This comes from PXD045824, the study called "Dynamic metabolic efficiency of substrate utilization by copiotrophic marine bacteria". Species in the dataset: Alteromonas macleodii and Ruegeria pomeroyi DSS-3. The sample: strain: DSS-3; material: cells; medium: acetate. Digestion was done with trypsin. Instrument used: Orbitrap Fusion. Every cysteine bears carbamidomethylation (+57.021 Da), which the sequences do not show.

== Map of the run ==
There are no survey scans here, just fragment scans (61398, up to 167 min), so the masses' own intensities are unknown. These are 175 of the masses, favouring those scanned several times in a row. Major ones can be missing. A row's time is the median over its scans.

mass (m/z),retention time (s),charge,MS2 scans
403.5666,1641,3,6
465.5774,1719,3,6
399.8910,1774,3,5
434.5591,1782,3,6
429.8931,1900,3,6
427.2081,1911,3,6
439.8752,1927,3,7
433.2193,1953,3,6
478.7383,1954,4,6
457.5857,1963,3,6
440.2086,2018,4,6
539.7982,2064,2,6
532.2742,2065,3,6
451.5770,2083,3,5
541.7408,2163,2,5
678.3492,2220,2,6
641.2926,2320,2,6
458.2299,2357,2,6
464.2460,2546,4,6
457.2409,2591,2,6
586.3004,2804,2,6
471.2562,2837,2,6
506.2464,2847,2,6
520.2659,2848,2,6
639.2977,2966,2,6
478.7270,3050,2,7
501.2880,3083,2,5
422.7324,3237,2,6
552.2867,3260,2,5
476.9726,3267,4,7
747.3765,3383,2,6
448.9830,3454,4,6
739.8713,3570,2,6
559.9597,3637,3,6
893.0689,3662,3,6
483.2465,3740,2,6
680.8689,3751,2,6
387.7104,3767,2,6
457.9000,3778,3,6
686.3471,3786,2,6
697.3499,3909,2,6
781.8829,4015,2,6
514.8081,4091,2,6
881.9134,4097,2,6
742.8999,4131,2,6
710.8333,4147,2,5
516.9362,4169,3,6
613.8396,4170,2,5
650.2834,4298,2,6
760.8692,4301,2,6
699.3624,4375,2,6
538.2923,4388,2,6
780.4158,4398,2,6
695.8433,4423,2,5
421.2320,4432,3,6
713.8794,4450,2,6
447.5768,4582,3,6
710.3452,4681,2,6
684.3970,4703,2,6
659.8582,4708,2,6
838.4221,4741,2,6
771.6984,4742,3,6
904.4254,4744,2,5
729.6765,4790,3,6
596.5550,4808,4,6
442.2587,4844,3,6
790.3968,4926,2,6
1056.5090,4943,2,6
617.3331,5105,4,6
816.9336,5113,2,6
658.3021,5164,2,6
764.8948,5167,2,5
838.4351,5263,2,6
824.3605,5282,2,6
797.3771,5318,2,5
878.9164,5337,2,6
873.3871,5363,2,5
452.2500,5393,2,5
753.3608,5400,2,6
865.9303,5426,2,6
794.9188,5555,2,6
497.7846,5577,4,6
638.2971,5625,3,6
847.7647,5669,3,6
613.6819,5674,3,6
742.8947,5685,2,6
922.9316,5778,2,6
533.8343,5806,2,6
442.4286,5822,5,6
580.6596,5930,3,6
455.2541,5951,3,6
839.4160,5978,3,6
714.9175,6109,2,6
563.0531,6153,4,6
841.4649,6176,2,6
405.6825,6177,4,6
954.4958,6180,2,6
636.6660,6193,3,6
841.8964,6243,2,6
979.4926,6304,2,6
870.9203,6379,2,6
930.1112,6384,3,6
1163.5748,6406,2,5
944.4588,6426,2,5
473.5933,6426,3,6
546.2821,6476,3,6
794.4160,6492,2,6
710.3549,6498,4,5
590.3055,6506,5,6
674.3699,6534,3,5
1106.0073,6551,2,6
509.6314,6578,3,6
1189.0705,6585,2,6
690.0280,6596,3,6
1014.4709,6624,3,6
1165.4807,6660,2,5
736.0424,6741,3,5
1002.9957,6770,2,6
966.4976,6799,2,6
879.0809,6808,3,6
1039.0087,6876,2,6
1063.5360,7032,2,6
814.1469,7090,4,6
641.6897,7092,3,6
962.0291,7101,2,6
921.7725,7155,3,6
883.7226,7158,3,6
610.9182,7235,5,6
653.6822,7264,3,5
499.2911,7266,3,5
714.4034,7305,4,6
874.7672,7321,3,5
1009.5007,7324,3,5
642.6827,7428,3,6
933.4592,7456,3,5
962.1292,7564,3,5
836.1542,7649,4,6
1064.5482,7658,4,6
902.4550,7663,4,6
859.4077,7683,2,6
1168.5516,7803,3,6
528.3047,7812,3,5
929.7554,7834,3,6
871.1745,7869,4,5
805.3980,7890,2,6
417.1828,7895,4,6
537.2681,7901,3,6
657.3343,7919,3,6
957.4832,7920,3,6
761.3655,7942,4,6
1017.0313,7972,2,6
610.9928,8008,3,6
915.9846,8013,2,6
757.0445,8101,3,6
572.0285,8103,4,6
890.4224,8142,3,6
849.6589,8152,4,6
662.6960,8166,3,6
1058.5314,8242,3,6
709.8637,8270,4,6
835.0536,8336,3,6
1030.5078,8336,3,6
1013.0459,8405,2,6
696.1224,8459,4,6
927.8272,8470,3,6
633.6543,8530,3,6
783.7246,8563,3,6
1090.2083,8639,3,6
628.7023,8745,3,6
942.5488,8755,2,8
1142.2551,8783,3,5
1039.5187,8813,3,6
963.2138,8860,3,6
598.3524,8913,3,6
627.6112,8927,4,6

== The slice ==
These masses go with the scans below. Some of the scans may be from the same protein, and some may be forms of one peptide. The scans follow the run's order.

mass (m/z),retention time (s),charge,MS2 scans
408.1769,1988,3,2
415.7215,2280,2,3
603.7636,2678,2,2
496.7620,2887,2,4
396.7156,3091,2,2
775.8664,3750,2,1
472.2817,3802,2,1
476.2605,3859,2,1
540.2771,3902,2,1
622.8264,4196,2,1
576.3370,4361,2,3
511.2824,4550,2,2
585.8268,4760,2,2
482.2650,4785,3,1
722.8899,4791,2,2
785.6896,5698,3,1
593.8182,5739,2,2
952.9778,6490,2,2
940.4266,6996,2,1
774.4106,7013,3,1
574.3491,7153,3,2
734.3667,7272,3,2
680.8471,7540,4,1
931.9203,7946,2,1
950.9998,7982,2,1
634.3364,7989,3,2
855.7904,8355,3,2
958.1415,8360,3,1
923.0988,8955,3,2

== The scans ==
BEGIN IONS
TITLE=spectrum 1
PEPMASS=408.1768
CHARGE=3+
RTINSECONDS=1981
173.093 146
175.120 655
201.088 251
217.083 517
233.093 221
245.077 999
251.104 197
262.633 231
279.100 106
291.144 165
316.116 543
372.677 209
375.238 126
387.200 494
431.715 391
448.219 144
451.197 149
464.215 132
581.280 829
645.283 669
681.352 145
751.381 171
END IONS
What each peak is:
175.120: y1+
451.197: y3+
645.283: y5+
372.677: y6++
279.100: b2+
387.200: y3-CH4SO+
581.280: y5-CH4SO+
464.215: y8-NH3++
251.104: a2+
316.116: internal DEA
Putative peptide: YDEAVGHM[+15.9949]ER - high

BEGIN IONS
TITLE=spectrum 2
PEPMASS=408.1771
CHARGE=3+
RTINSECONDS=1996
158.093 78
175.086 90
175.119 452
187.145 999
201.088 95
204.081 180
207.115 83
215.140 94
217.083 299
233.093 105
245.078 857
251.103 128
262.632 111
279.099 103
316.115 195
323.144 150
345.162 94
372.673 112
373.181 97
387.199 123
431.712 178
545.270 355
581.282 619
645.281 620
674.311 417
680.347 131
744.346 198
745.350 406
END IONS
The same precursor as scan 1 and at about the same time. Recurring here: scan 1's b2+, y1+, y5+ and y6++.
What each peak is:
175.119: y1+
645.281: y5+
323.144: y5++
744.346: y6+
372.673: y6++
279.099: b2+
158.093: y1-NH3+
387.199: y3-CH4SO+
581.282: y5-CH4SO+
680.347: y6-CH4SO+
251.103: a2+
316.115: internal DEA
Putative peptide: YDEAVGHM[+15.9949]ER - fairly high

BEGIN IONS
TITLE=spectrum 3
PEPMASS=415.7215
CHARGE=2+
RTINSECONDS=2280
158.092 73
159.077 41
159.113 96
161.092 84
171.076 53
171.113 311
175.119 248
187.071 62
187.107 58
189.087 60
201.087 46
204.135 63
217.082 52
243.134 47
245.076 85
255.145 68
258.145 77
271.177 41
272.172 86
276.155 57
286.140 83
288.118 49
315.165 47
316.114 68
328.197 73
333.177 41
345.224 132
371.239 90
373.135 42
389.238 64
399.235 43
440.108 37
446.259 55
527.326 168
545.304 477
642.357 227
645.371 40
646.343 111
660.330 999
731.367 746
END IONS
What each peak is:
175.119: y1+
345.224: y3+
545.304: y5+
660.330: y6+
731.367: y7+
171.113: b2+
286.140: b3+
158.092: y1-NH3+
271.177: y2-NH3+
328.197: y3-NH3+
399.235: y4-NH3+
258.145: a3+
159.077: internal AD-CO
187.071: internal AD
201.087: internal EA
217.082: internal DE-CO
245.076: internal DE
316.114: internal ADE
373.135: internal DEAG
Putative peptide: VADEAGLR - high

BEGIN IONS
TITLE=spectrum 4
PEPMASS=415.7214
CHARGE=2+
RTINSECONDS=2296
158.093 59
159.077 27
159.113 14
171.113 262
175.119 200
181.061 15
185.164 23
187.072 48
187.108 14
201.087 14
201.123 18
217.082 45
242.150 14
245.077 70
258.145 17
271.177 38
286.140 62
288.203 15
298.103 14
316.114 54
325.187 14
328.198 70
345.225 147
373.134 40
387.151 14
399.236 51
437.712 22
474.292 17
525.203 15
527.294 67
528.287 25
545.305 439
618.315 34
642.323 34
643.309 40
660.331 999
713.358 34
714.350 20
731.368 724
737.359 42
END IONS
Same precursor as scan 3 and at about the same time. The peaks in common include that scan's b2+, b3+, y1+, y3+, y5+, y6+ and y7+.
What each peak is:
175.119: y1+
288.203: y2+
345.225: y3+
545.305: y5+
660.331: y6+
731.368: y7+
171.113: b2+
286.140: b3+
158.093: y1-NH3+
271.177: y2-NH3+
328.198: y3-NH3+
399.236: y4-NH3+
527.294: y5-H2O+
642.323: y6-H2O+
643.309: y6-NH3+
713.358: y7-H2O+
258.145: a3+
159.077: internal AD-CO
187.072: internal AD
201.087: internal EA
217.082: internal DE-CO
242.150: internal AGL
245.077: internal DE
298.103: internal ADE-H2O
316.114: internal ADE
373.134: internal DEAG
387.151: internal ADEA
Putative peptide: VADEAGLR - high

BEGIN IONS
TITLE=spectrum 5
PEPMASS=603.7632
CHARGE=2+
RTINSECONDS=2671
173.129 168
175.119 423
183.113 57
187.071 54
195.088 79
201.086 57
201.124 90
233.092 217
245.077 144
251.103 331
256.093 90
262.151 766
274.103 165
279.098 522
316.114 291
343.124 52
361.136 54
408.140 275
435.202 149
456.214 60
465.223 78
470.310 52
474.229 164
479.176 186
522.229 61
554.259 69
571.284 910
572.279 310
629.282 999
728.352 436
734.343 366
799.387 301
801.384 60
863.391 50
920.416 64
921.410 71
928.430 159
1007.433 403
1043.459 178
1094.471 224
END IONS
Compared with scan 1, this peptide measures about 16.00 Da lighter. Recurring here: that scan's b2+ and y1+. Moved by the same mass: scan 1's y3+ to 435.202, y5+ to 629.282.
What each peak is:
175.119: y1+
435.202: y3+
629.282: y5+
728.352: y6+
799.387: y7+
928.430: y8+
1043.459: y9+
522.229: y9++
279.098: b2+
408.140: b3+
479.176: b4+
251.103: a2+
195.088: internal GH
201.086: internal EA
245.077: internal DE
316.114: internal DEA
Putative peptide: YDEAVGHMER - high
Another precursor seems to contribute: ISSGEYPPDSR [z=2] - b2+ 201.124, y2+ 262.151, y4+ 474.229, y5+ 571.284, y6+ 734.343, y7+ 863.391, y8+ 920.416, y10+ 1094.471

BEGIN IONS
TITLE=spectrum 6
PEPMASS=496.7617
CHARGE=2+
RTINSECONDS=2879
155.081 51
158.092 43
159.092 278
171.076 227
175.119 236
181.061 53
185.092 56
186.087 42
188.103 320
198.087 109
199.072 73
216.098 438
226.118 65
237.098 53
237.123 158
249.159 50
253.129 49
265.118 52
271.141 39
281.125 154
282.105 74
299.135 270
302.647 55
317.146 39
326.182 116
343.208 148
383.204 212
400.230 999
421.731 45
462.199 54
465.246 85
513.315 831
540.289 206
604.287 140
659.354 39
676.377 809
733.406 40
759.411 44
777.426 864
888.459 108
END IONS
What each peak is:
175.119: y1+
343.208: y3+
400.230: y4+
513.315: y5+
676.377: y6+
777.426: y7+
216.098: b2+
317.146: b3+
158.092: y1-NH3+
326.182: y3-NH3+
383.204: y4-NH3+
659.354: y6-NH3+
759.411: y7-H2O+
198.087: b2-H2O+
199.072: b2-NH3+
299.135: b3-H2O+
462.199: b4-H2O+
188.103: a2+
155.081: internal GP
226.118: internal GPA
237.123: internal TY-CO
265.118: internal TY
Putative peptide: NTTYLGPAR - high

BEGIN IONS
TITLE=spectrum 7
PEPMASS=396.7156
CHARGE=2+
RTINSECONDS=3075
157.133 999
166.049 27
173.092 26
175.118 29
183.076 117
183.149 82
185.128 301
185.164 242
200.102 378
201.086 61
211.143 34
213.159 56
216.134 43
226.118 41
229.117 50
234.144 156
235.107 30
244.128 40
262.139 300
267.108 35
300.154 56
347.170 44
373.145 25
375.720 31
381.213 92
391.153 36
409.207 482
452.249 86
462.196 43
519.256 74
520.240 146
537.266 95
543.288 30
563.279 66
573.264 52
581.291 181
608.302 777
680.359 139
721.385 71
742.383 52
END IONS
What each peak is:
262.139: y2+
409.207: y3+
537.266: y4+
608.302: y5+
721.385: y6+
185.128: b2+
244.128: y2-H2O+
519.256: y4-H2O+
520.240: y4-NH3+
157.133: a2+
200.102: internal AQ
347.170: internal AQF
462.196: internal AQFD
Putative peptide: ALAQFDK - high
Another precursor seems to contribute: IVEAFSK [z=2] - b2+ 213.159, y2+ 234.144, y3+ 381.213, y4+ 452.249, y5+ 581.291, y6+ 680.359

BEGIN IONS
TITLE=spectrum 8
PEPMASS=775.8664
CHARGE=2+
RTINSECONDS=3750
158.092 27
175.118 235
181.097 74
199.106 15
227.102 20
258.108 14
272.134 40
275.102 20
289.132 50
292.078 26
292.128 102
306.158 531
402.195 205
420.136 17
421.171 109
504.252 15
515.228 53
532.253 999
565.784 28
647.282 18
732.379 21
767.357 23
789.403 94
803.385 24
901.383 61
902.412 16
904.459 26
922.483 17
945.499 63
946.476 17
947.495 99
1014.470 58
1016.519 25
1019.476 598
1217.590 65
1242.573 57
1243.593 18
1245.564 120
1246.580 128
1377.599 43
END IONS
What each peak is:
175.118: y1+
306.158: y2+
532.253: y4+
647.282: y5+
803.385: y6+
402.195: y6++
565.784: y9++
292.128: b2+
421.171: b3+
1019.476: b8+
1245.564: b10+
158.092: y1-NH3+
289.132: y2-NH3+
515.228: y4-NH3+
901.383: y7-NH3+
1014.470: y8-NH3+
1242.573: y10-NH3+
275.102: b2-NH3+
767.357: precursor-NH3++
199.106: internal PE-CO
227.102: internal PE
258.108: internal QE
272.134: internal DR
Putative peptide: YQEVLDRDPEMR - high

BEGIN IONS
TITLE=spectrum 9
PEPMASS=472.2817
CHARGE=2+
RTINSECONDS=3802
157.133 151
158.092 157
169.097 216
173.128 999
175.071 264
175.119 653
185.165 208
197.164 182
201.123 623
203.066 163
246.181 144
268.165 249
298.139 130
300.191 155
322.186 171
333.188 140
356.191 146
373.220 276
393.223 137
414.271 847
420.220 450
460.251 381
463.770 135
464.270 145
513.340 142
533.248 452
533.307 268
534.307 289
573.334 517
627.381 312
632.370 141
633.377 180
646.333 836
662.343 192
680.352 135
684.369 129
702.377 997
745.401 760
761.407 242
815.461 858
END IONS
What each peak is:
175.119: y1+
460.251: y4+
573.334: y5+
702.377: y6+
815.461: y7+
158.092: y1-NH3+
684.369: y6-H2O+
463.770: precursor-NH3++
464.270: precursor-NH3++ isotope
Putative peptide: KLEIGLDR - high
Another precursor seems to contribute: SLVLCPTR [z=2] - b2+ 201.123, b3+ 300.191, y3+ 373.220, y4+ 533.248, y5+ 646.333, y6+ 745.401

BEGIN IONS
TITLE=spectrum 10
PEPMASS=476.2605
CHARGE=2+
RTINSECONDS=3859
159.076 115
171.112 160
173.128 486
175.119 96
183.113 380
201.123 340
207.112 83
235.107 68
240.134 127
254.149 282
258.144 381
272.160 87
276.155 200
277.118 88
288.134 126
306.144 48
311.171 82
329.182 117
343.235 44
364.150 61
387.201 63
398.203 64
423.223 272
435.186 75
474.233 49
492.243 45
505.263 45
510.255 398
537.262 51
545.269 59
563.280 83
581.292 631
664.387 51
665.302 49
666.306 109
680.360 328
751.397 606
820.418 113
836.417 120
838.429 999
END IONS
What each peak is:
276.155: y2+
423.223: y3+
510.255: y4+
581.292: y5+
680.360: y6+
751.397: y7+
838.429: y8+
201.123: b2+
272.160: b3+
258.144: y2-H2O+
492.243: y4-H2O+
563.280: y5-H2O+
820.418: y8-H2O+
183.113: b2-H2O+
254.149: b3-H2O+
173.128: a2+
159.076: internal SA
171.112: internal AV
207.112: internal SF-CO
235.107: internal SF
277.118: internal FE
288.134: internal ASF-H2O
306.144: internal ASF
329.182: internal SAVA
364.150: internal SFE
435.186: internal ASFE
Putative peptide: ISAVASFEK - high

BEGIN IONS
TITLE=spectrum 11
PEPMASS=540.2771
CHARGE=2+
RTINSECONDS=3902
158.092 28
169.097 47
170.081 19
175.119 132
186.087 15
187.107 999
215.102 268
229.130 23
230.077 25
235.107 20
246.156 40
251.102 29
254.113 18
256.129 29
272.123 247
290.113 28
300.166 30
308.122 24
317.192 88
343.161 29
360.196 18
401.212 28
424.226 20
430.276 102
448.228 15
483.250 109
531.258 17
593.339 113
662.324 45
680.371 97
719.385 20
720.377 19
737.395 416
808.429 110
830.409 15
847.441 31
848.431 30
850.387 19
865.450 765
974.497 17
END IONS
What each peak is:
175.119: y1+
246.156: y2+
317.192: y3+
430.276: y4+
593.339: y5+
680.371: y6+
737.395: y7+
808.429: y8+
865.450: y9+
215.102: b2+
272.123: b3+
343.161: b4+
158.092: y1-NH3+
229.130: y2-NH3+
300.166: y3-NH3+
719.385: y7-H2O+
360.196: y7-H2O++
847.441: y9-H2O+
848.431: y9-NH3+
424.226: y9-H2O++
254.113: b3-H2O+
187.107: a2+
186.087: internal GAG
251.102: internal SY
290.113: internal GSY-H2O
308.122: internal GSY
Putative peptide: DVGAGSYLAAR - high

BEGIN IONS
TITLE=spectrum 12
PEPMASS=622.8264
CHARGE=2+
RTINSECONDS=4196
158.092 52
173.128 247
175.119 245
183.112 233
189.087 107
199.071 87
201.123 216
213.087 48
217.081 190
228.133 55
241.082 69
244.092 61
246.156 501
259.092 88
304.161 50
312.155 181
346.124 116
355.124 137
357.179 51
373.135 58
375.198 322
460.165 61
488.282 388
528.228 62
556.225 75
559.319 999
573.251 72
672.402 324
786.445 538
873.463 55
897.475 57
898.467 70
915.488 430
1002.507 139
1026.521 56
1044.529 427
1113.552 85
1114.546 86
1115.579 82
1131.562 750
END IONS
What each peak is:
175.119: y1+
246.156: y2+
375.198: y3+
488.282: y4+
559.319: y5+
672.402: y6+
786.445: y7+
915.488: y8+
1044.529: y9+
1131.562: y10+
201.123: b2+
573.251: b5+
158.092: y1-NH3+
897.475: y8-H2O+
898.467: y8-NH3+
1026.521: y9-H2O+
1113.552: y10-H2O+
1114.546: y10-NH3+
183.112: b2-H2O+
312.155: b3-H2O+
556.225: b5-NH3+
173.128: a2+
189.087: internal SE-CO
199.071: internal SE-H2O
217.081: internal SE
228.133: internal NL
241.082: internal EE-H2O
244.092: internal EN
259.092: internal EE
346.124: internal SEE
355.124: internal EEN-H2O
357.179: internal ENL
373.135: internal EEN
460.165: internal SEEN
Putative peptide: ISEENLAIEAR - high

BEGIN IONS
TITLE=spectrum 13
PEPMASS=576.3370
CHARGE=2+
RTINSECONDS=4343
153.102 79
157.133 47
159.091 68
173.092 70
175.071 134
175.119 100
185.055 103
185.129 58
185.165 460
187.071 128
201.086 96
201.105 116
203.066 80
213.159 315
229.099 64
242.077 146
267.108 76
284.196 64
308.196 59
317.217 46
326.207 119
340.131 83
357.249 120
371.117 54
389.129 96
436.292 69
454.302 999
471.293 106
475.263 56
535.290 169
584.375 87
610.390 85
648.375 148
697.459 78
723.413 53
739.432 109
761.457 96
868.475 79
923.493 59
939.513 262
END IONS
What each peak is:
357.249: y3+
454.302: y4+
610.390: y6+
739.432: y7+
868.475: y8+
939.513: y9+
213.159: b2+
284.196: b3+
436.292: y4-H2O+
185.165: a2+
157.133: internal LA-CO
173.092: internal AE-CO
185.129: internal LA
187.071: internal EG
201.086: internal AE
308.196: internal PPL
Putative peptide: VLAEEGVPPLK - high
Another precursor seems to contribute: DSGELIAM[+15.9949]AVK [z=2] - b2+ 203.066, y3+ 317.217, b4+ 389.129, y5+ 535.290, y6+ 648.375, y7+ 761.457

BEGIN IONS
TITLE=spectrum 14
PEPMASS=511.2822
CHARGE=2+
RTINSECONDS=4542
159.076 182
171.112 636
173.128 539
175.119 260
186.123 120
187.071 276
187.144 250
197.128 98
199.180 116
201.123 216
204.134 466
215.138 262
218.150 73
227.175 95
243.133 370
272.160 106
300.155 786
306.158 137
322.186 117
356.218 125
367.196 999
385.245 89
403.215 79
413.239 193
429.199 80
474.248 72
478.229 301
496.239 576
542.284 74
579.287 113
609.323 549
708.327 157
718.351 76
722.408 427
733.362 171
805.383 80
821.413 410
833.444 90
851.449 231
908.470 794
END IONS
What each peak is:
204.134: y2+
367.196: y3+
496.239: y4+
609.323: y5+
722.408: y6+
851.449: y7+
908.470: y8+
171.112: b2+
300.155: b3+
413.239: b4+
186.123: y2-H2O+
478.229: y4-H2O+
833.444: y7-H2O+
272.160: a3+
385.245: a4+
159.076: internal GE-CO
187.071: internal GE
199.180: internal LI-CO
215.138: internal EL-CO
227.175: internal LI
243.133: internal EL
356.218: internal ELI
Putative peptide: LGELIEYGK - high

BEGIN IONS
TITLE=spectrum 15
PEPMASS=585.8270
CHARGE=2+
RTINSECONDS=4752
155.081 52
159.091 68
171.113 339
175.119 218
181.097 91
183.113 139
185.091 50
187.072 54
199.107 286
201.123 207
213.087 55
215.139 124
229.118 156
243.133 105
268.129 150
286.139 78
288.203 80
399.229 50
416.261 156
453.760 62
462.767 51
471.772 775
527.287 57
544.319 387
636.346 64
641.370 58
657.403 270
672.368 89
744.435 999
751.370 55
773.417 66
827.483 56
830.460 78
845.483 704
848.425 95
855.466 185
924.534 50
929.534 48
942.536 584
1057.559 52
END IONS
What each peak is:
175.119: y1+
288.203: y2+
416.261: y3+
544.319: y4+
657.403: y5+
744.435: y6+
845.483: y7+
942.536: y8+
471.772: y8++
1057.559: y9+
229.118: b2+
462.767: y8-H2O++
201.123: a2+
171.113: internal PT-CO
181.097: internal PT-H2O
185.091: internal DP-CO
199.107: internal PT
213.087: internal DP
268.129: internal PTS-H2O
286.139: internal PTS
Putative peptide: LDPTSLQQLR - high

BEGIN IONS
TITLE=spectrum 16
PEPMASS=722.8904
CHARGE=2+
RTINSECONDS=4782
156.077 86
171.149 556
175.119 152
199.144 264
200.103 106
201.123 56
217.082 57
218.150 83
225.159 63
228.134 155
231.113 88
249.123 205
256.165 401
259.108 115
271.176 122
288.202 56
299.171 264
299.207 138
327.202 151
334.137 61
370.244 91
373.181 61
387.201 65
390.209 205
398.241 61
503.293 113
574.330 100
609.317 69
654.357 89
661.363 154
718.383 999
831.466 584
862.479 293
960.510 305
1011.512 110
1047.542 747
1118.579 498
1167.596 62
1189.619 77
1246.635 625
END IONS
What each peak is:
175.119: y1+
390.209: y3+
503.293: y4+
574.330: y5+
661.363: y6+
718.383: y7+
831.466: y8+
960.510: y9+
1047.542: y10+
1118.579: y11+
1189.619: y12+
1246.635: y13+
199.144: b2+
256.165: b3+
327.202: b4+
398.241: b5+
373.181: y3-NH3+
171.149: a2+
299.207: a4+
370.244: a5+
200.103: internal GAA
201.123: internal IS
217.082: internal SE
228.134: internal VGA
299.171: internal VGAA
Putative peptide: VVGAASEIGSAISQR - high

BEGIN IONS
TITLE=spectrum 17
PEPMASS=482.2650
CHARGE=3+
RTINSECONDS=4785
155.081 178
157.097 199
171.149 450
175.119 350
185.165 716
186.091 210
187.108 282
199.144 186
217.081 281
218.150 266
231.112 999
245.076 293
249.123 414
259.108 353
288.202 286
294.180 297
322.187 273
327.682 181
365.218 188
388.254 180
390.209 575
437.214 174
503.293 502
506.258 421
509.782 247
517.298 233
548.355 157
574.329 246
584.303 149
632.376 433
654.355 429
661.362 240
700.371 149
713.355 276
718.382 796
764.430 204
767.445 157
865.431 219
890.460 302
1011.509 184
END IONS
Same neutral mass as scan 16, at another charge and at about the same time. Shared peaks include that scan's b2+, y1+, y3+, y4+, y5+, y6+ and y7+.
What each peak is:
175.119: y1+
390.209: y3+
503.293: y4+
574.329: y5+
661.362: y6+
718.382: y7+
199.144: b2+
700.371: y7-H2O+
171.149: a2+
Putative peptide: VVGAASEIGSAISQR - high
Another precursor seems to contribute: EFGVDELHEGIAK [z=3] - y2+ 218.150, y4+ 388.254, y5+ 517.298, y6+ 654.355, y7+ 767.445, y9+ 1011.509

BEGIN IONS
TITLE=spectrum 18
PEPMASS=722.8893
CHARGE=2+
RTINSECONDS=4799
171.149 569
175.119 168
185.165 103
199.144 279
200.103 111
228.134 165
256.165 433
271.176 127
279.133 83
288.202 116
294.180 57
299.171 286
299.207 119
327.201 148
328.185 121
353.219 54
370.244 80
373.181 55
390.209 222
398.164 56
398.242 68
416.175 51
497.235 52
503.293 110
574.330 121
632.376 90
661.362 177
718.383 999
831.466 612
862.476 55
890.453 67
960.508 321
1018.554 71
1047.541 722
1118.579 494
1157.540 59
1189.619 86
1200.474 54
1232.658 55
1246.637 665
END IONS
The same precursor as scan 16 and at about the same time. Shared peaks include scan 16's y6+, y7+, y8+, y9+, y10+, y11+, y12+ and y13+.
What each peak is:
175.119: y1+
390.209: y3+
503.293: y4+
574.330: y5+
661.362: y6+
718.383: y7+
831.466: y8+
960.508: y9+
1047.541: y10+
1118.579: y11+
1189.619: y12+
1246.637: y13+
199.144: b2+
256.165: b3+
327.201: b4+
398.242: b5+
373.181: y3-NH3+
171.149: a2+
299.207: a4+
370.244: a5+
200.103: internal GAA
228.134: internal VGA
299.171: internal VGAA
Putative peptide: VVGAASEIGSAISQR - high

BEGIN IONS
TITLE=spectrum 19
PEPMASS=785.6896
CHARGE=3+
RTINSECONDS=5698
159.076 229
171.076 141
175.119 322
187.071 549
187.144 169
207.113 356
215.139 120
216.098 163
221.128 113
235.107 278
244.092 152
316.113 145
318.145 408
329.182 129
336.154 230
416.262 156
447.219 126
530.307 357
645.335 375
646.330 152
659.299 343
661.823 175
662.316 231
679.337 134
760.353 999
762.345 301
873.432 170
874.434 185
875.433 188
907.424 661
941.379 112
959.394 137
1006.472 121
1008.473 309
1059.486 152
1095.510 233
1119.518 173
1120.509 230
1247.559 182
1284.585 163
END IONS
What each peak is:
175.119: y1+
416.262: y4+
530.307: y5+
645.335: y6+
760.353: y7+
907.424: y8+
1008.473: y9+
1095.510: y10+
187.071: b2+
244.092: b3+
959.394: b9+
941.379: b9-H2O+
159.076: a2+
216.098: a3+
316.113: internal EGE
318.145: internal STF-H2O
329.182: internal LNT
336.154: internal STF
Putative peptide: GEGEELNTEISTSTFDDNGALR - high

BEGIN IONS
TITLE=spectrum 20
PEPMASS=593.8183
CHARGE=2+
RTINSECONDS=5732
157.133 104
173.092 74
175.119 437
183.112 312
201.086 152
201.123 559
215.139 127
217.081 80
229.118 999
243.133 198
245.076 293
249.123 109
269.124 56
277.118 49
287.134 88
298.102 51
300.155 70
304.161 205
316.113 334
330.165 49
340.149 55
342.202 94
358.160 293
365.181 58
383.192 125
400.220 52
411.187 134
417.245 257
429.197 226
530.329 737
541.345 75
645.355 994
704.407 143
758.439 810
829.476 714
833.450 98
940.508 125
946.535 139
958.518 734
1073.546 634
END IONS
What each peak is:
175.119: y1+
304.161: y2+
417.245: y3+
530.329: y4+
645.355: y5+
758.439: y6+
829.476: y7+
958.518: y8+
1073.546: y9+
229.118: b2+
358.160: b3+
429.197: b4+
287.134: y2-NH3+
400.220: y3-NH3+
940.508: y8-H2O+
340.149: b3-H2O+
411.187: b4-H2O+
201.123: a2+
330.165: a3+
173.092: internal EA-CO
201.086: internal EA
215.139: internal IE-CO
217.081: internal DE-CO
243.133: internal IE
245.076: internal DE
298.102: internal DEA-H2O
300.155: internal ALD
316.113: internal DEA
342.202: internal LDL
Putative peptide: LDEALDLIER - high

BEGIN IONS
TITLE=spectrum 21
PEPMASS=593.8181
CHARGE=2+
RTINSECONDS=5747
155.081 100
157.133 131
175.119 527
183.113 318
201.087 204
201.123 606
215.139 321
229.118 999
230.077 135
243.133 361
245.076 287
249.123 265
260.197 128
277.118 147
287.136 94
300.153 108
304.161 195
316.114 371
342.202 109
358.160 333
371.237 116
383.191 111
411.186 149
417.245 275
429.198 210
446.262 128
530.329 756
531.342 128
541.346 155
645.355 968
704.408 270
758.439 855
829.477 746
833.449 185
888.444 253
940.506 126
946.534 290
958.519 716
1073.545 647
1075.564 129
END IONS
The same precursor as scan 20 and at about the same time. The peaks in common include that scan's y2+, y3+, y4+, y5+, y6+, y7+, y8+ and y9+.
What each peak is:
175.119: y1+
304.161: y2+
417.245: y3+
530.329: y4+
645.355: y5+
758.439: y6+
829.477: y7+
958.519: y8+
1073.545: y9+
229.118: b2+
358.160: b3+
429.198: b4+
287.136: y2-NH3+
940.506: y8-H2O+
411.186: b4-H2O+
201.123: a2+
201.087: internal EA
215.139: internal IE-CO
243.133: internal IE
245.076: internal DE
300.153: internal ALD
316.114: internal DEA
342.202: internal LDL
Putative peptide: LDEALDLIER - high

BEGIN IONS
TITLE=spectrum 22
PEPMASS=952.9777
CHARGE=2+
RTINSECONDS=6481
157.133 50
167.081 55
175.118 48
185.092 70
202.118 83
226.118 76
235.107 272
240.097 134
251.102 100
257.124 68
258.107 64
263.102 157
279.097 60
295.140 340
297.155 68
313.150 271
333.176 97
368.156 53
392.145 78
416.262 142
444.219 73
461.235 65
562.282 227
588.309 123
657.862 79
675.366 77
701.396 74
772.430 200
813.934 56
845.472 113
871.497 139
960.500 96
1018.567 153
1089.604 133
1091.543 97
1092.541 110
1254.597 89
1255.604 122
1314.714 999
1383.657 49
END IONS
What each peak is:
175.118: y1+
416.262: y3+
588.309: y5+
701.396: y6+
772.430: y7+
871.497: y8+
1018.567: y9+
1089.604: y10+
1314.714: y12+
657.862: y12++
813.934: y15++
279.097: b2+
251.102: a2+
167.081: internal PS-H2O
185.092: internal PS
226.118: internal QP
295.140: internal PSQ-H2O
297.155: internal PQA
313.150: internal PSQ
Putative peptide: DYPSQPQAFVALGDLQR - high
Another precursor seems to contribute: DFEQQYMDGLITQGEK [z=2] - b2+ 263.102, y3+ 333.176, b3+ 392.145, y4+ 461.235, y5+ 562.282, y6+ 675.366, y8+ 845.472, y9+ 960.500, y10+ 1091.543, y11+ 1254.597

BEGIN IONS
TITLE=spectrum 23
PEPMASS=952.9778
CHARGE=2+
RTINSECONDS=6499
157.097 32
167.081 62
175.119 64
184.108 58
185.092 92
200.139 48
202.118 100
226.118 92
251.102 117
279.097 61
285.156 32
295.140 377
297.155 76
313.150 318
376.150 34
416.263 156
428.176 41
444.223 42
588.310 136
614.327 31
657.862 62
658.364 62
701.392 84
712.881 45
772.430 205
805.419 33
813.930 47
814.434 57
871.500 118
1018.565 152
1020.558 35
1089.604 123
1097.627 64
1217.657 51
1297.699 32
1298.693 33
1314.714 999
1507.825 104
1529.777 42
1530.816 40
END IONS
The same precursor as scan 22 and at about the same time. Shared peaks include scan 22's y6+, y7+, y8+, y9+, y10+, y12+, y12++ and y15++.
What each peak is:
175.119: y1+
416.263: y3+
588.310: y5+
701.392: y6+
772.430: y7+
871.500: y8+
1018.565: y9+
1089.604: y10+
1217.657: y11+
1314.714: y12+
657.862: y12++
813.930: y15++
279.097: b2+
376.150: b3+
1297.699: y12-NH3+
712.881: y13-H2O++
805.419: y15-NH3++
251.102: a2+
157.097: internal PS-CO
167.081: internal PS-H2O
185.092: internal PS
226.118: internal QP
295.140: internal PSQ-H2O
297.155: internal PQA
313.150: internal PSQ
444.223: internal PQAF
614.327: internal PQAFVA
658.364: y12++ isotope
814.434: y15++ isotope
1298.693: y12-NH3+ isotope
Putative peptide: DYPSQPQAFVALGDLQR - high

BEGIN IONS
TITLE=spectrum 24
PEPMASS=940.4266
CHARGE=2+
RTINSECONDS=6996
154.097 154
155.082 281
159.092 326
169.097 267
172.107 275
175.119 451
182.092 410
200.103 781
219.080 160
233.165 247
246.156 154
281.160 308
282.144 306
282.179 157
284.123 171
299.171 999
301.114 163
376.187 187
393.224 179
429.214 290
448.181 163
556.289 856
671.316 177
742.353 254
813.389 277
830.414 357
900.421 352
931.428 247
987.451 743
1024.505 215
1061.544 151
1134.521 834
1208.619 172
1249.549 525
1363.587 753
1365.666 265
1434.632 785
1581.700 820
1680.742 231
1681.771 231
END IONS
What each peak is:
175.119: y1+
246.156: y2+
393.224: y3+
556.289: y4+
671.316: y5+
742.353: y6+
813.389: y7+
900.421: y8+
987.451: y9+
1134.521: y10+
1249.549: y11+
1363.587: y12+
1434.632: y13+
1581.700: y14+
200.103: b2+
299.171: b3+
182.092: b2-H2O+
281.160: b3-H2O+
282.144: b3-NH3+
429.214: b4-NH3+
172.107: a2+
931.428: precursor-H2O++
301.114: internal AND
448.181: internal FAND
Putative peptide: QAVFANDFSSAADYFAR - fairly high

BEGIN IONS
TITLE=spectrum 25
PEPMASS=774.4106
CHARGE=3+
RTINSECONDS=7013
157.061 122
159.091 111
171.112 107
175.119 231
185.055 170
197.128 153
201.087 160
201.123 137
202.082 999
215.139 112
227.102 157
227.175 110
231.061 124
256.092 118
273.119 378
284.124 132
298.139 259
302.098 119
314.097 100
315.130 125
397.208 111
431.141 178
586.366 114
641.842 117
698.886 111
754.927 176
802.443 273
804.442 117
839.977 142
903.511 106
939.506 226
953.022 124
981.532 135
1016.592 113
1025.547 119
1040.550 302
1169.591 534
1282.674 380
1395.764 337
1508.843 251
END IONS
What each peak is:
175.119: y1+
586.366: y5+
802.443: y7+
939.506: y8+
1040.550: y9+
1169.591: y10+
1282.674: y11+
641.842: y11++
1395.764: y12+
1508.843: y13+
754.927: y13++
839.977: y15++
953.022: y17++
981.532: y18++
202.082: b2+
273.119: b3+
185.055: b2-NH3+
256.092: b3-NH3+
171.112: internal AV
201.087: internal EA
227.102: internal PE
227.175: internal LL
284.124: internal GPE
298.139: internal PEA
397.208: internal PEAV
Putative peptide: SNASGPEAVLLIETHSEALINR - high

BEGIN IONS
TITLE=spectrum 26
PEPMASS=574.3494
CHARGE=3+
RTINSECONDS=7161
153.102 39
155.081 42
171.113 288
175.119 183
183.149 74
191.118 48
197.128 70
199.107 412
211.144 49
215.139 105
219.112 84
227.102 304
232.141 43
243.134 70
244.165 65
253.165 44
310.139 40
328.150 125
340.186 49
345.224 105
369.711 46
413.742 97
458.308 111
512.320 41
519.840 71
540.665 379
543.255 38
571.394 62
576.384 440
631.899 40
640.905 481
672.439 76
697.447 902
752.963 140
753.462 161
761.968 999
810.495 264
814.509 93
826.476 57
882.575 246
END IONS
What each peak is:
175.119: y1+
232.141: y2+
345.224: y3+
458.308: y4+
571.394: y5+
672.439: y6+
882.575: y8+
519.840: y9++
576.384: y10++
640.905: y11++
697.447: y12++
761.968: y13++
810.495: y14++
540.665: y14+++
199.107: b2+
328.150: b3+
631.899: y11-H2O++
752.963: y13-H2O++
753.462: y13-NH3++
310.139: b3-H2O+
171.113: a2+
183.149: internal PI-CO
197.128: internal IT-H2O
211.144: internal PI
215.139: internal IT
227.102: internal PE
243.134: internal EI
340.186: internal PEI
512.320: internal IELR
Putative peptide: TPEIELRPITILIGR - high

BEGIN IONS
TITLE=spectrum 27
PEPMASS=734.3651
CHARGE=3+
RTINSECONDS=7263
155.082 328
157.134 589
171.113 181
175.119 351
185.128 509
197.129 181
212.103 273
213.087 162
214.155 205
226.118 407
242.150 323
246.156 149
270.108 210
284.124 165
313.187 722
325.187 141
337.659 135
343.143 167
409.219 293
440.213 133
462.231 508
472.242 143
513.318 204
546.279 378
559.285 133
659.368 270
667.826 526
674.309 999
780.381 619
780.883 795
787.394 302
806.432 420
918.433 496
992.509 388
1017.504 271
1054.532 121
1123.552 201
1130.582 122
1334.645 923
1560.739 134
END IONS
What each peak is:
175.119: y1+
246.156: y2+
409.219: y3+
546.279: y4+
659.368: y5+
806.432: y6+
992.509: y7+
1123.552: y8+
1334.645: y10+
667.826: y10++
780.381: y13++
185.128: b2+
313.187: b3+
157.134: a2+
155.082: internal PG
212.103: internal PN
213.087: internal DP
214.155: internal LQ-CO
226.118: internal PGA
242.150: internal LQ
270.108: internal DPG
343.143: internal PNM
780.883: y13++ isotope
Putative peptide: ALQLTDPGAPNMWFLHYAR - fairly high

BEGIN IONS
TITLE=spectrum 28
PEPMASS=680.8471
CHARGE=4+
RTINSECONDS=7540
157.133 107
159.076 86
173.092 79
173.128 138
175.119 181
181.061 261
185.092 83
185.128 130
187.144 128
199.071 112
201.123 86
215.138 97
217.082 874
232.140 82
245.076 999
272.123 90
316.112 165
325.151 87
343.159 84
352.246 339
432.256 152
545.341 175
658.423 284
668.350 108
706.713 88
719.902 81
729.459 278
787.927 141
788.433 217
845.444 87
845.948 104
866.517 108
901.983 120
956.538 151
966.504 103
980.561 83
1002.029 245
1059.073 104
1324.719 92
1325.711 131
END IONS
What each peak is:
175.119: y1+
232.140: y2+
432.256: y4+
545.341: y5+
658.423: y6+
729.459: y7+
866.517: y8+
980.561: y9+
1324.719: y12+
787.927: y14++
845.444: y15++
901.983: y16++
966.504: y17++
1002.029: y18++
668.350: y18+++
245.076: b2+
316.112: b3+
217.082: a2+
157.133: internal LA-CO
159.076: internal AS
173.128: internal TV-CO
185.128: internal LA
187.144: internal TL-CO
201.123: internal TV
215.138: internal TL
788.433: y14++ isotope
845.948: y15++ isotope
Putative peptide: DEASTTLAEIDHLCALNHALITVGR - high

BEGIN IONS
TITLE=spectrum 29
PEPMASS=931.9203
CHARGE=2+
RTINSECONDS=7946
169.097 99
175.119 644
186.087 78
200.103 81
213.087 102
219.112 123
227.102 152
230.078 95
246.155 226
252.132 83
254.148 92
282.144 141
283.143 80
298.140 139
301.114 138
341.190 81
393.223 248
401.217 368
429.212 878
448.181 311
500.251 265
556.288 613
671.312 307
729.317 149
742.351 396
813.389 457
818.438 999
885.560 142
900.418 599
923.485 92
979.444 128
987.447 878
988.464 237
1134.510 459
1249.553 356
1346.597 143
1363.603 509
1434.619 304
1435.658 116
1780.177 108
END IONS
Relative to scan 24, this peptide measures about 17.01 Da lighter. The peaks in common include that scan's y6+, y7+, y8+, y9+, y10+, y11+, y12+ and y13+.
What each peak is:
175.119: y1+
246.155: y2+
393.223: y3+
556.288: y4+
671.312: y5+
742.351: y6+
813.389: y7+
900.418: y8+
987.447: y9+
1134.510: y10+
1249.553: y11+
1363.603: y12+
1434.619: y13+
282.144: b3+
429.212: b4+
500.251: b5+
729.317: b7+
254.148: a3+
401.217: a4+
186.087: internal AN
219.112: internal FA
230.078: internal ND
301.114: internal AND
448.181: internal FAND
Putative peptide: [-17.0265]-QAVFANDFSSAADYFAR - high

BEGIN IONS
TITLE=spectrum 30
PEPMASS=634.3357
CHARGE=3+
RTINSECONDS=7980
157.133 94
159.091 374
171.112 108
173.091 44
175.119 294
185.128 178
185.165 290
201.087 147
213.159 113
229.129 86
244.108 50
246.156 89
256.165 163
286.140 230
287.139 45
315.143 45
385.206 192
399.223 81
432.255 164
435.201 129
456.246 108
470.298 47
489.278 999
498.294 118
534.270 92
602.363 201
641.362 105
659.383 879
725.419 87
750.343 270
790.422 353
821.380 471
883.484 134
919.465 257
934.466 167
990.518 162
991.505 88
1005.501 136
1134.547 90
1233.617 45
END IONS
What each peak is:
175.119: y1+
246.156: y2+
432.255: y4+
489.278: y5+
602.363: y6+
659.383: y7+
790.422: y8+
919.465: y9+
213.159: b2+
385.206: b4+
498.294: b5+
725.419: b8+
229.129: y2-NH3+
185.165: a2+
470.298: a5+
171.112: internal GL
173.091: internal AE-CO
201.087: internal AE
244.108: internal GW
286.140: internal DGL
315.143: internal AGW
159.091: W immonium
Putative peptide: LVDGLVAGWAEMGLGSVAR - high

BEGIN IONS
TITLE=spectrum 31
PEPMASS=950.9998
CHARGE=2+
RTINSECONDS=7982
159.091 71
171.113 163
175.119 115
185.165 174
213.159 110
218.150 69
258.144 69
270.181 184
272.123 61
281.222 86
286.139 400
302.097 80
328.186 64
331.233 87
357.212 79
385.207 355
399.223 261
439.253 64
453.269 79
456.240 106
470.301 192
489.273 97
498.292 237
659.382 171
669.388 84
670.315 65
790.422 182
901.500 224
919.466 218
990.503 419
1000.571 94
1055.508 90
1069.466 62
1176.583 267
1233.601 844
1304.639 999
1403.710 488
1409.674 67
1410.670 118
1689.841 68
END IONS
The same neutral mass as scan 30, at another charge and at about the same time. Recurring here: that scan's b2+, b4+, b5+, y1+, y5+, y7+, y8+ and y9+.
What each peak is:
175.119: y1+
489.273: y5+
659.382: y7+
790.422: y8+
919.466: y9+
990.503: y10+
1176.583: y11+
1233.601: y12+
1304.639: y13+
1403.710: y14+
213.159: b2+
328.186: b3+
385.207: b4+
498.292: b5+
185.165: a2+
357.212: a4+
258.144: internal LGS
272.123: internal VDG
286.139: internal DGL
159.091: W immonium
Putative peptide: LVDGLVAGWAEMGLGSVAR - high
Another precursor seems to contribute: AVVAGEYDHLPEGAFYMVGGIDEVIAK [z=3] - b2+ 171.113, y2+ 218.150, b3+ 270.181, y3+ 331.233, y9+ 901.500, y10+ 1000.571, b10+ 1055.508, b14+ 1409.674

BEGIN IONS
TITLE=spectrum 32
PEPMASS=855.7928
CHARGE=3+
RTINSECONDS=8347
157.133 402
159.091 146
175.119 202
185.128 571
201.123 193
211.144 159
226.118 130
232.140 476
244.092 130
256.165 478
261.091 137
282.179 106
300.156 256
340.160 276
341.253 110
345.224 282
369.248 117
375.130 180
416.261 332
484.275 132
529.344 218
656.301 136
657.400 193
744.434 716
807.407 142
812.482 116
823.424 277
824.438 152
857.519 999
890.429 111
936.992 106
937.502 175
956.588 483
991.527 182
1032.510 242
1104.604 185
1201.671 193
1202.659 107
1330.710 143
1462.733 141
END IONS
What each peak is:
175.119: y1+
232.140: y2+
345.224: y3+
416.261: y4+
529.344: y5+
657.400: y6+
744.434: y7+
857.519: y8+
956.588: y9+
1201.671: y11+
1330.710: y12+
185.128: b2+
256.165: b3+
369.248: b4+
484.275: b5+
823.424: b8+
991.527: b10+
1104.604: b11+
157.133: a2+
341.253: a4+
201.123: internal LS
226.118: internal PQ
244.092: internal EN
261.091: internal ME
282.179: internal PAL
300.156: internal AID
340.160: internal PQN
375.130: internal MEN
656.301: internal PALMEN
Putative peptide: ALAIDPQNPALMENMVLSQLALGR - fairly high

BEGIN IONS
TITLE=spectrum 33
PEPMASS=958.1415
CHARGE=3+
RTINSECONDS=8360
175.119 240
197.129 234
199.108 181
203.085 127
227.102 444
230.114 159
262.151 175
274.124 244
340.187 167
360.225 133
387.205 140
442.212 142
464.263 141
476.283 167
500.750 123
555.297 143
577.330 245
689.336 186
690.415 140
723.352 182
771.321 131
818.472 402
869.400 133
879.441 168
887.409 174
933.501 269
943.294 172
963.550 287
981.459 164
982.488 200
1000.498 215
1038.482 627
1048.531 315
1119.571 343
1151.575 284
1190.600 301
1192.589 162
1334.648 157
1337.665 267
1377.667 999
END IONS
What each peak is:
175.119: y1+
262.151: y2+
476.283: y4+
577.330: y5+
690.415: y6+
818.472: y8+
933.501: y9+
1048.531: y10+
1119.571: y11+
1190.600: y12+
1337.665: y13+
1334.648: y27++
203.085: b2+
274.124: b3+
387.205: b4+
Putative peptide: AMALASVGDFEGAEALFAADDGALTTISR selected as M+2 - fairly high

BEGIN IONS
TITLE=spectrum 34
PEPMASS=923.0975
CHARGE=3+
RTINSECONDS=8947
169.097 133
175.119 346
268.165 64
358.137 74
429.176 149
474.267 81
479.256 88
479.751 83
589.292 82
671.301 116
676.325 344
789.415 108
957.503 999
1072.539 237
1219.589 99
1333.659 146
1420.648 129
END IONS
What each peak is:
175.119: y1+
474.267: y4+
589.292: y5+
676.325: y6+
789.415: y7+
957.503: y9+
479.256: y9++
1072.539: y10+
1219.589: y11+
1333.659: y13+
1420.648: y14+
358.137: b3+
429.176: b4+
671.301: b6+
169.097: internal PA
Putative peptide: NDQALEMLADVFSGGFDPALSDIADR - high

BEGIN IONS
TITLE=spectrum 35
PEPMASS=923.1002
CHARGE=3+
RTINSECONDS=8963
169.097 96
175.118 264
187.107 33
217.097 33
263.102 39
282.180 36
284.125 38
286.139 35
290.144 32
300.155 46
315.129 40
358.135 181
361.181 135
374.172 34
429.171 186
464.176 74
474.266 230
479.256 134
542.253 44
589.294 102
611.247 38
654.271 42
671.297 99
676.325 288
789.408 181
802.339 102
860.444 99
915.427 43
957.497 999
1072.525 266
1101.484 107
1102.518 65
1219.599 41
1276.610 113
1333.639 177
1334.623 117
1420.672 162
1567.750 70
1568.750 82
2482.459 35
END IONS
The same precursor as scan 34 and at about the same time. Shared peaks include that scan's y6+, y7+, y9+, y9++, y10+, y11+, y13+ and y14+.
What each peak is:
175.118: y1+
290.144: y2+
361.181: y3+
474.266: y4+
589.294: y5+
676.325: y6+
789.408: y7+
860.444: y8+
957.497: y9+
479.256: y9++
1072.525: y10+
1219.599: y11+
1276.610: y12+
1333.639: y13+
1420.672: y14+
1567.750: y15+
358.135: b3+
429.171: b4+
542.253: b5+
671.297: b6+
802.339: b7+
915.427: b8+
1101.484: b10+
654.271: b6-NH3+
169.097: internal PA
263.102: internal FD
282.180: internal PAL
284.125: internal DPA
286.139: internal ADV
300.155: internal LAD
315.129: internal DQA
374.172: internal LEM
1568.750: y15+ isotope
Putative peptide: NDQALEMLADVFSGGFDPALSDIADR - high

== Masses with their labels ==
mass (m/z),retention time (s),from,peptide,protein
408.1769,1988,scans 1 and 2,YDEAVGHM[+15.9949]ER,TPR domain protein (Q5LX99)
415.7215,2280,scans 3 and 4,VADEAGLR,TPR domain protein (Q5LX99)
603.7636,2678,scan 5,YDEAVGHMER,TPR domain protein (Q5LX99)
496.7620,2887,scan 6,NTTYLGPAR,Endonuclease GajA/Old nuclease/RecF-like AAA domain-containing protein (Q5LSS3)
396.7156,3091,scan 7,ALAQFDK,TPR domain protein (Q5LX99)
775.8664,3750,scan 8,YQEVLDRDPEMR,TPR domain protein (Q5LX99)
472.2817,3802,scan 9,KLEIGLDR,TPR domain protein (Q5LX99)
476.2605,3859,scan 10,ISAVASFEK,Endonuclease GajA/Old nuclease/RecF-like AAA domain-containing protein (Q5LSS3)
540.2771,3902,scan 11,DVGAGSYLAAR,TPR domain protein (Q5LX99)
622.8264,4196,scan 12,ISEENLAIEAR,Endonuclease GajA/Old nuclease/RecF-like AAA domain-containing protein (Q5LSS3)
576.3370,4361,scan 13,VLAEEGVPPLK,TPR domain protein (Q5LX99)
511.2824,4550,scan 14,LGELIEYGK,Endonuclease GajA/Old nuclease/RecF-like AAA domain-containing protein (Q5LSS3)
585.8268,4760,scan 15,LDPTSLQQLR,Endonuclease GajA/Old nuclease/RecF-like AAA domain-containing protein (Q5LSS3)
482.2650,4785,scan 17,VVGAASEIGSAISQR,Endonuclease GajA/Old nuclease/RecF-like AAA domain-containing protein (Q5LSS3)
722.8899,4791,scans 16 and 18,VVGAASEIGSAISQR,Endonuclease GajA/Old nuclease/RecF-like AAA domain-containing protein (Q5LSS3)
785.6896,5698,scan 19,GEGEELNTEISTSTFDDNGALR,Endonuclease GajA/Old nuclease/RecF-like AAA domain-containing protein (Q5LSS3)
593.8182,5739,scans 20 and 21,LDEALDLIER,TPR domain protein (Q5LX99)
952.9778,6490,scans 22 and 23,DYPSQPQAFVALGDLQR,TPR domain protein (Q5LX99)
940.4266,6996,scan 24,QAVFANDFSSAADYFAR,TPR domain protein (Q5LX99)
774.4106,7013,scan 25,SNASGPEAVLLIETHSEALINR,Endonuclease GajA/Old nuclease/RecF-like AAA domain-containing protein (Q5LSS3)
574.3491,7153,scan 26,TPEIELRPITILIGR,Endonuclease GajA/Old nuclease/RecF-like AAA domain-containing protein (Q5LSS3)
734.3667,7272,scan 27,ALQLTDPGAPNMWFLHYAR,TPR domain protein (Q5LX99)
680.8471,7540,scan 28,DEASTTLAEIDHLCALNHALITVGR,Endonuclease GajA/Old nuclease/RecF-like AAA domain-containing protein (Q5LSS3)
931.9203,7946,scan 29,[-17.0265]-QAVFANDFSSAADYFAR,TPR domain protein (Q5LX99)
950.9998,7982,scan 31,LVDGLVAGWAEMGLGSVAR,TPR domain protein (Q5LX99)
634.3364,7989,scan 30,LVDGLVAGWAEMGLGSVAR,TPR domain protein (Q5LX99)
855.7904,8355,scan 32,ALAIDPQNPALMENMVLSQLALGR,TPR domain protein (Q5LX99)
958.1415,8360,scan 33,AMALASVGDFEGAEALFAADDGALTTISR selected as M+2,TPR domain protein (Q5LX99)
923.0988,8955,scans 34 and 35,NDQALEMLADVFSGGFDPALSDIADR,TPR domain protein (Q5LX99)

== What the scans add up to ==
- Scans 1, 2, 3, 4, 5, 7, 8, 9, 11, 13, 20, 21, 22, 23, 24, 27, 29, 30, 31, 32, 33, 34 and 35: 15 peptides of TPR domain protein (SPO0317, Q5LX99). These scans cover residues 66-117, 152-163, 168-201, 209-237, 253-278, 395-411, 426-444, 489-498, 523-532 and 588-606 of its 611 residues.
- Scans 6, 10, 12, 14, 15, 16, 17, 18, 19, 25, 26 and 28: 10 peptides of Endonuclease GajA/Old nuclease/RecF-like AAA domain-containing protein (SPO1693, Q5LSS3). These scans cover residues 16-30, 147-155, 206-220, 229-239, 247-256, 274-298, 309-317, 456-486 and 501-522 of its 531 residues.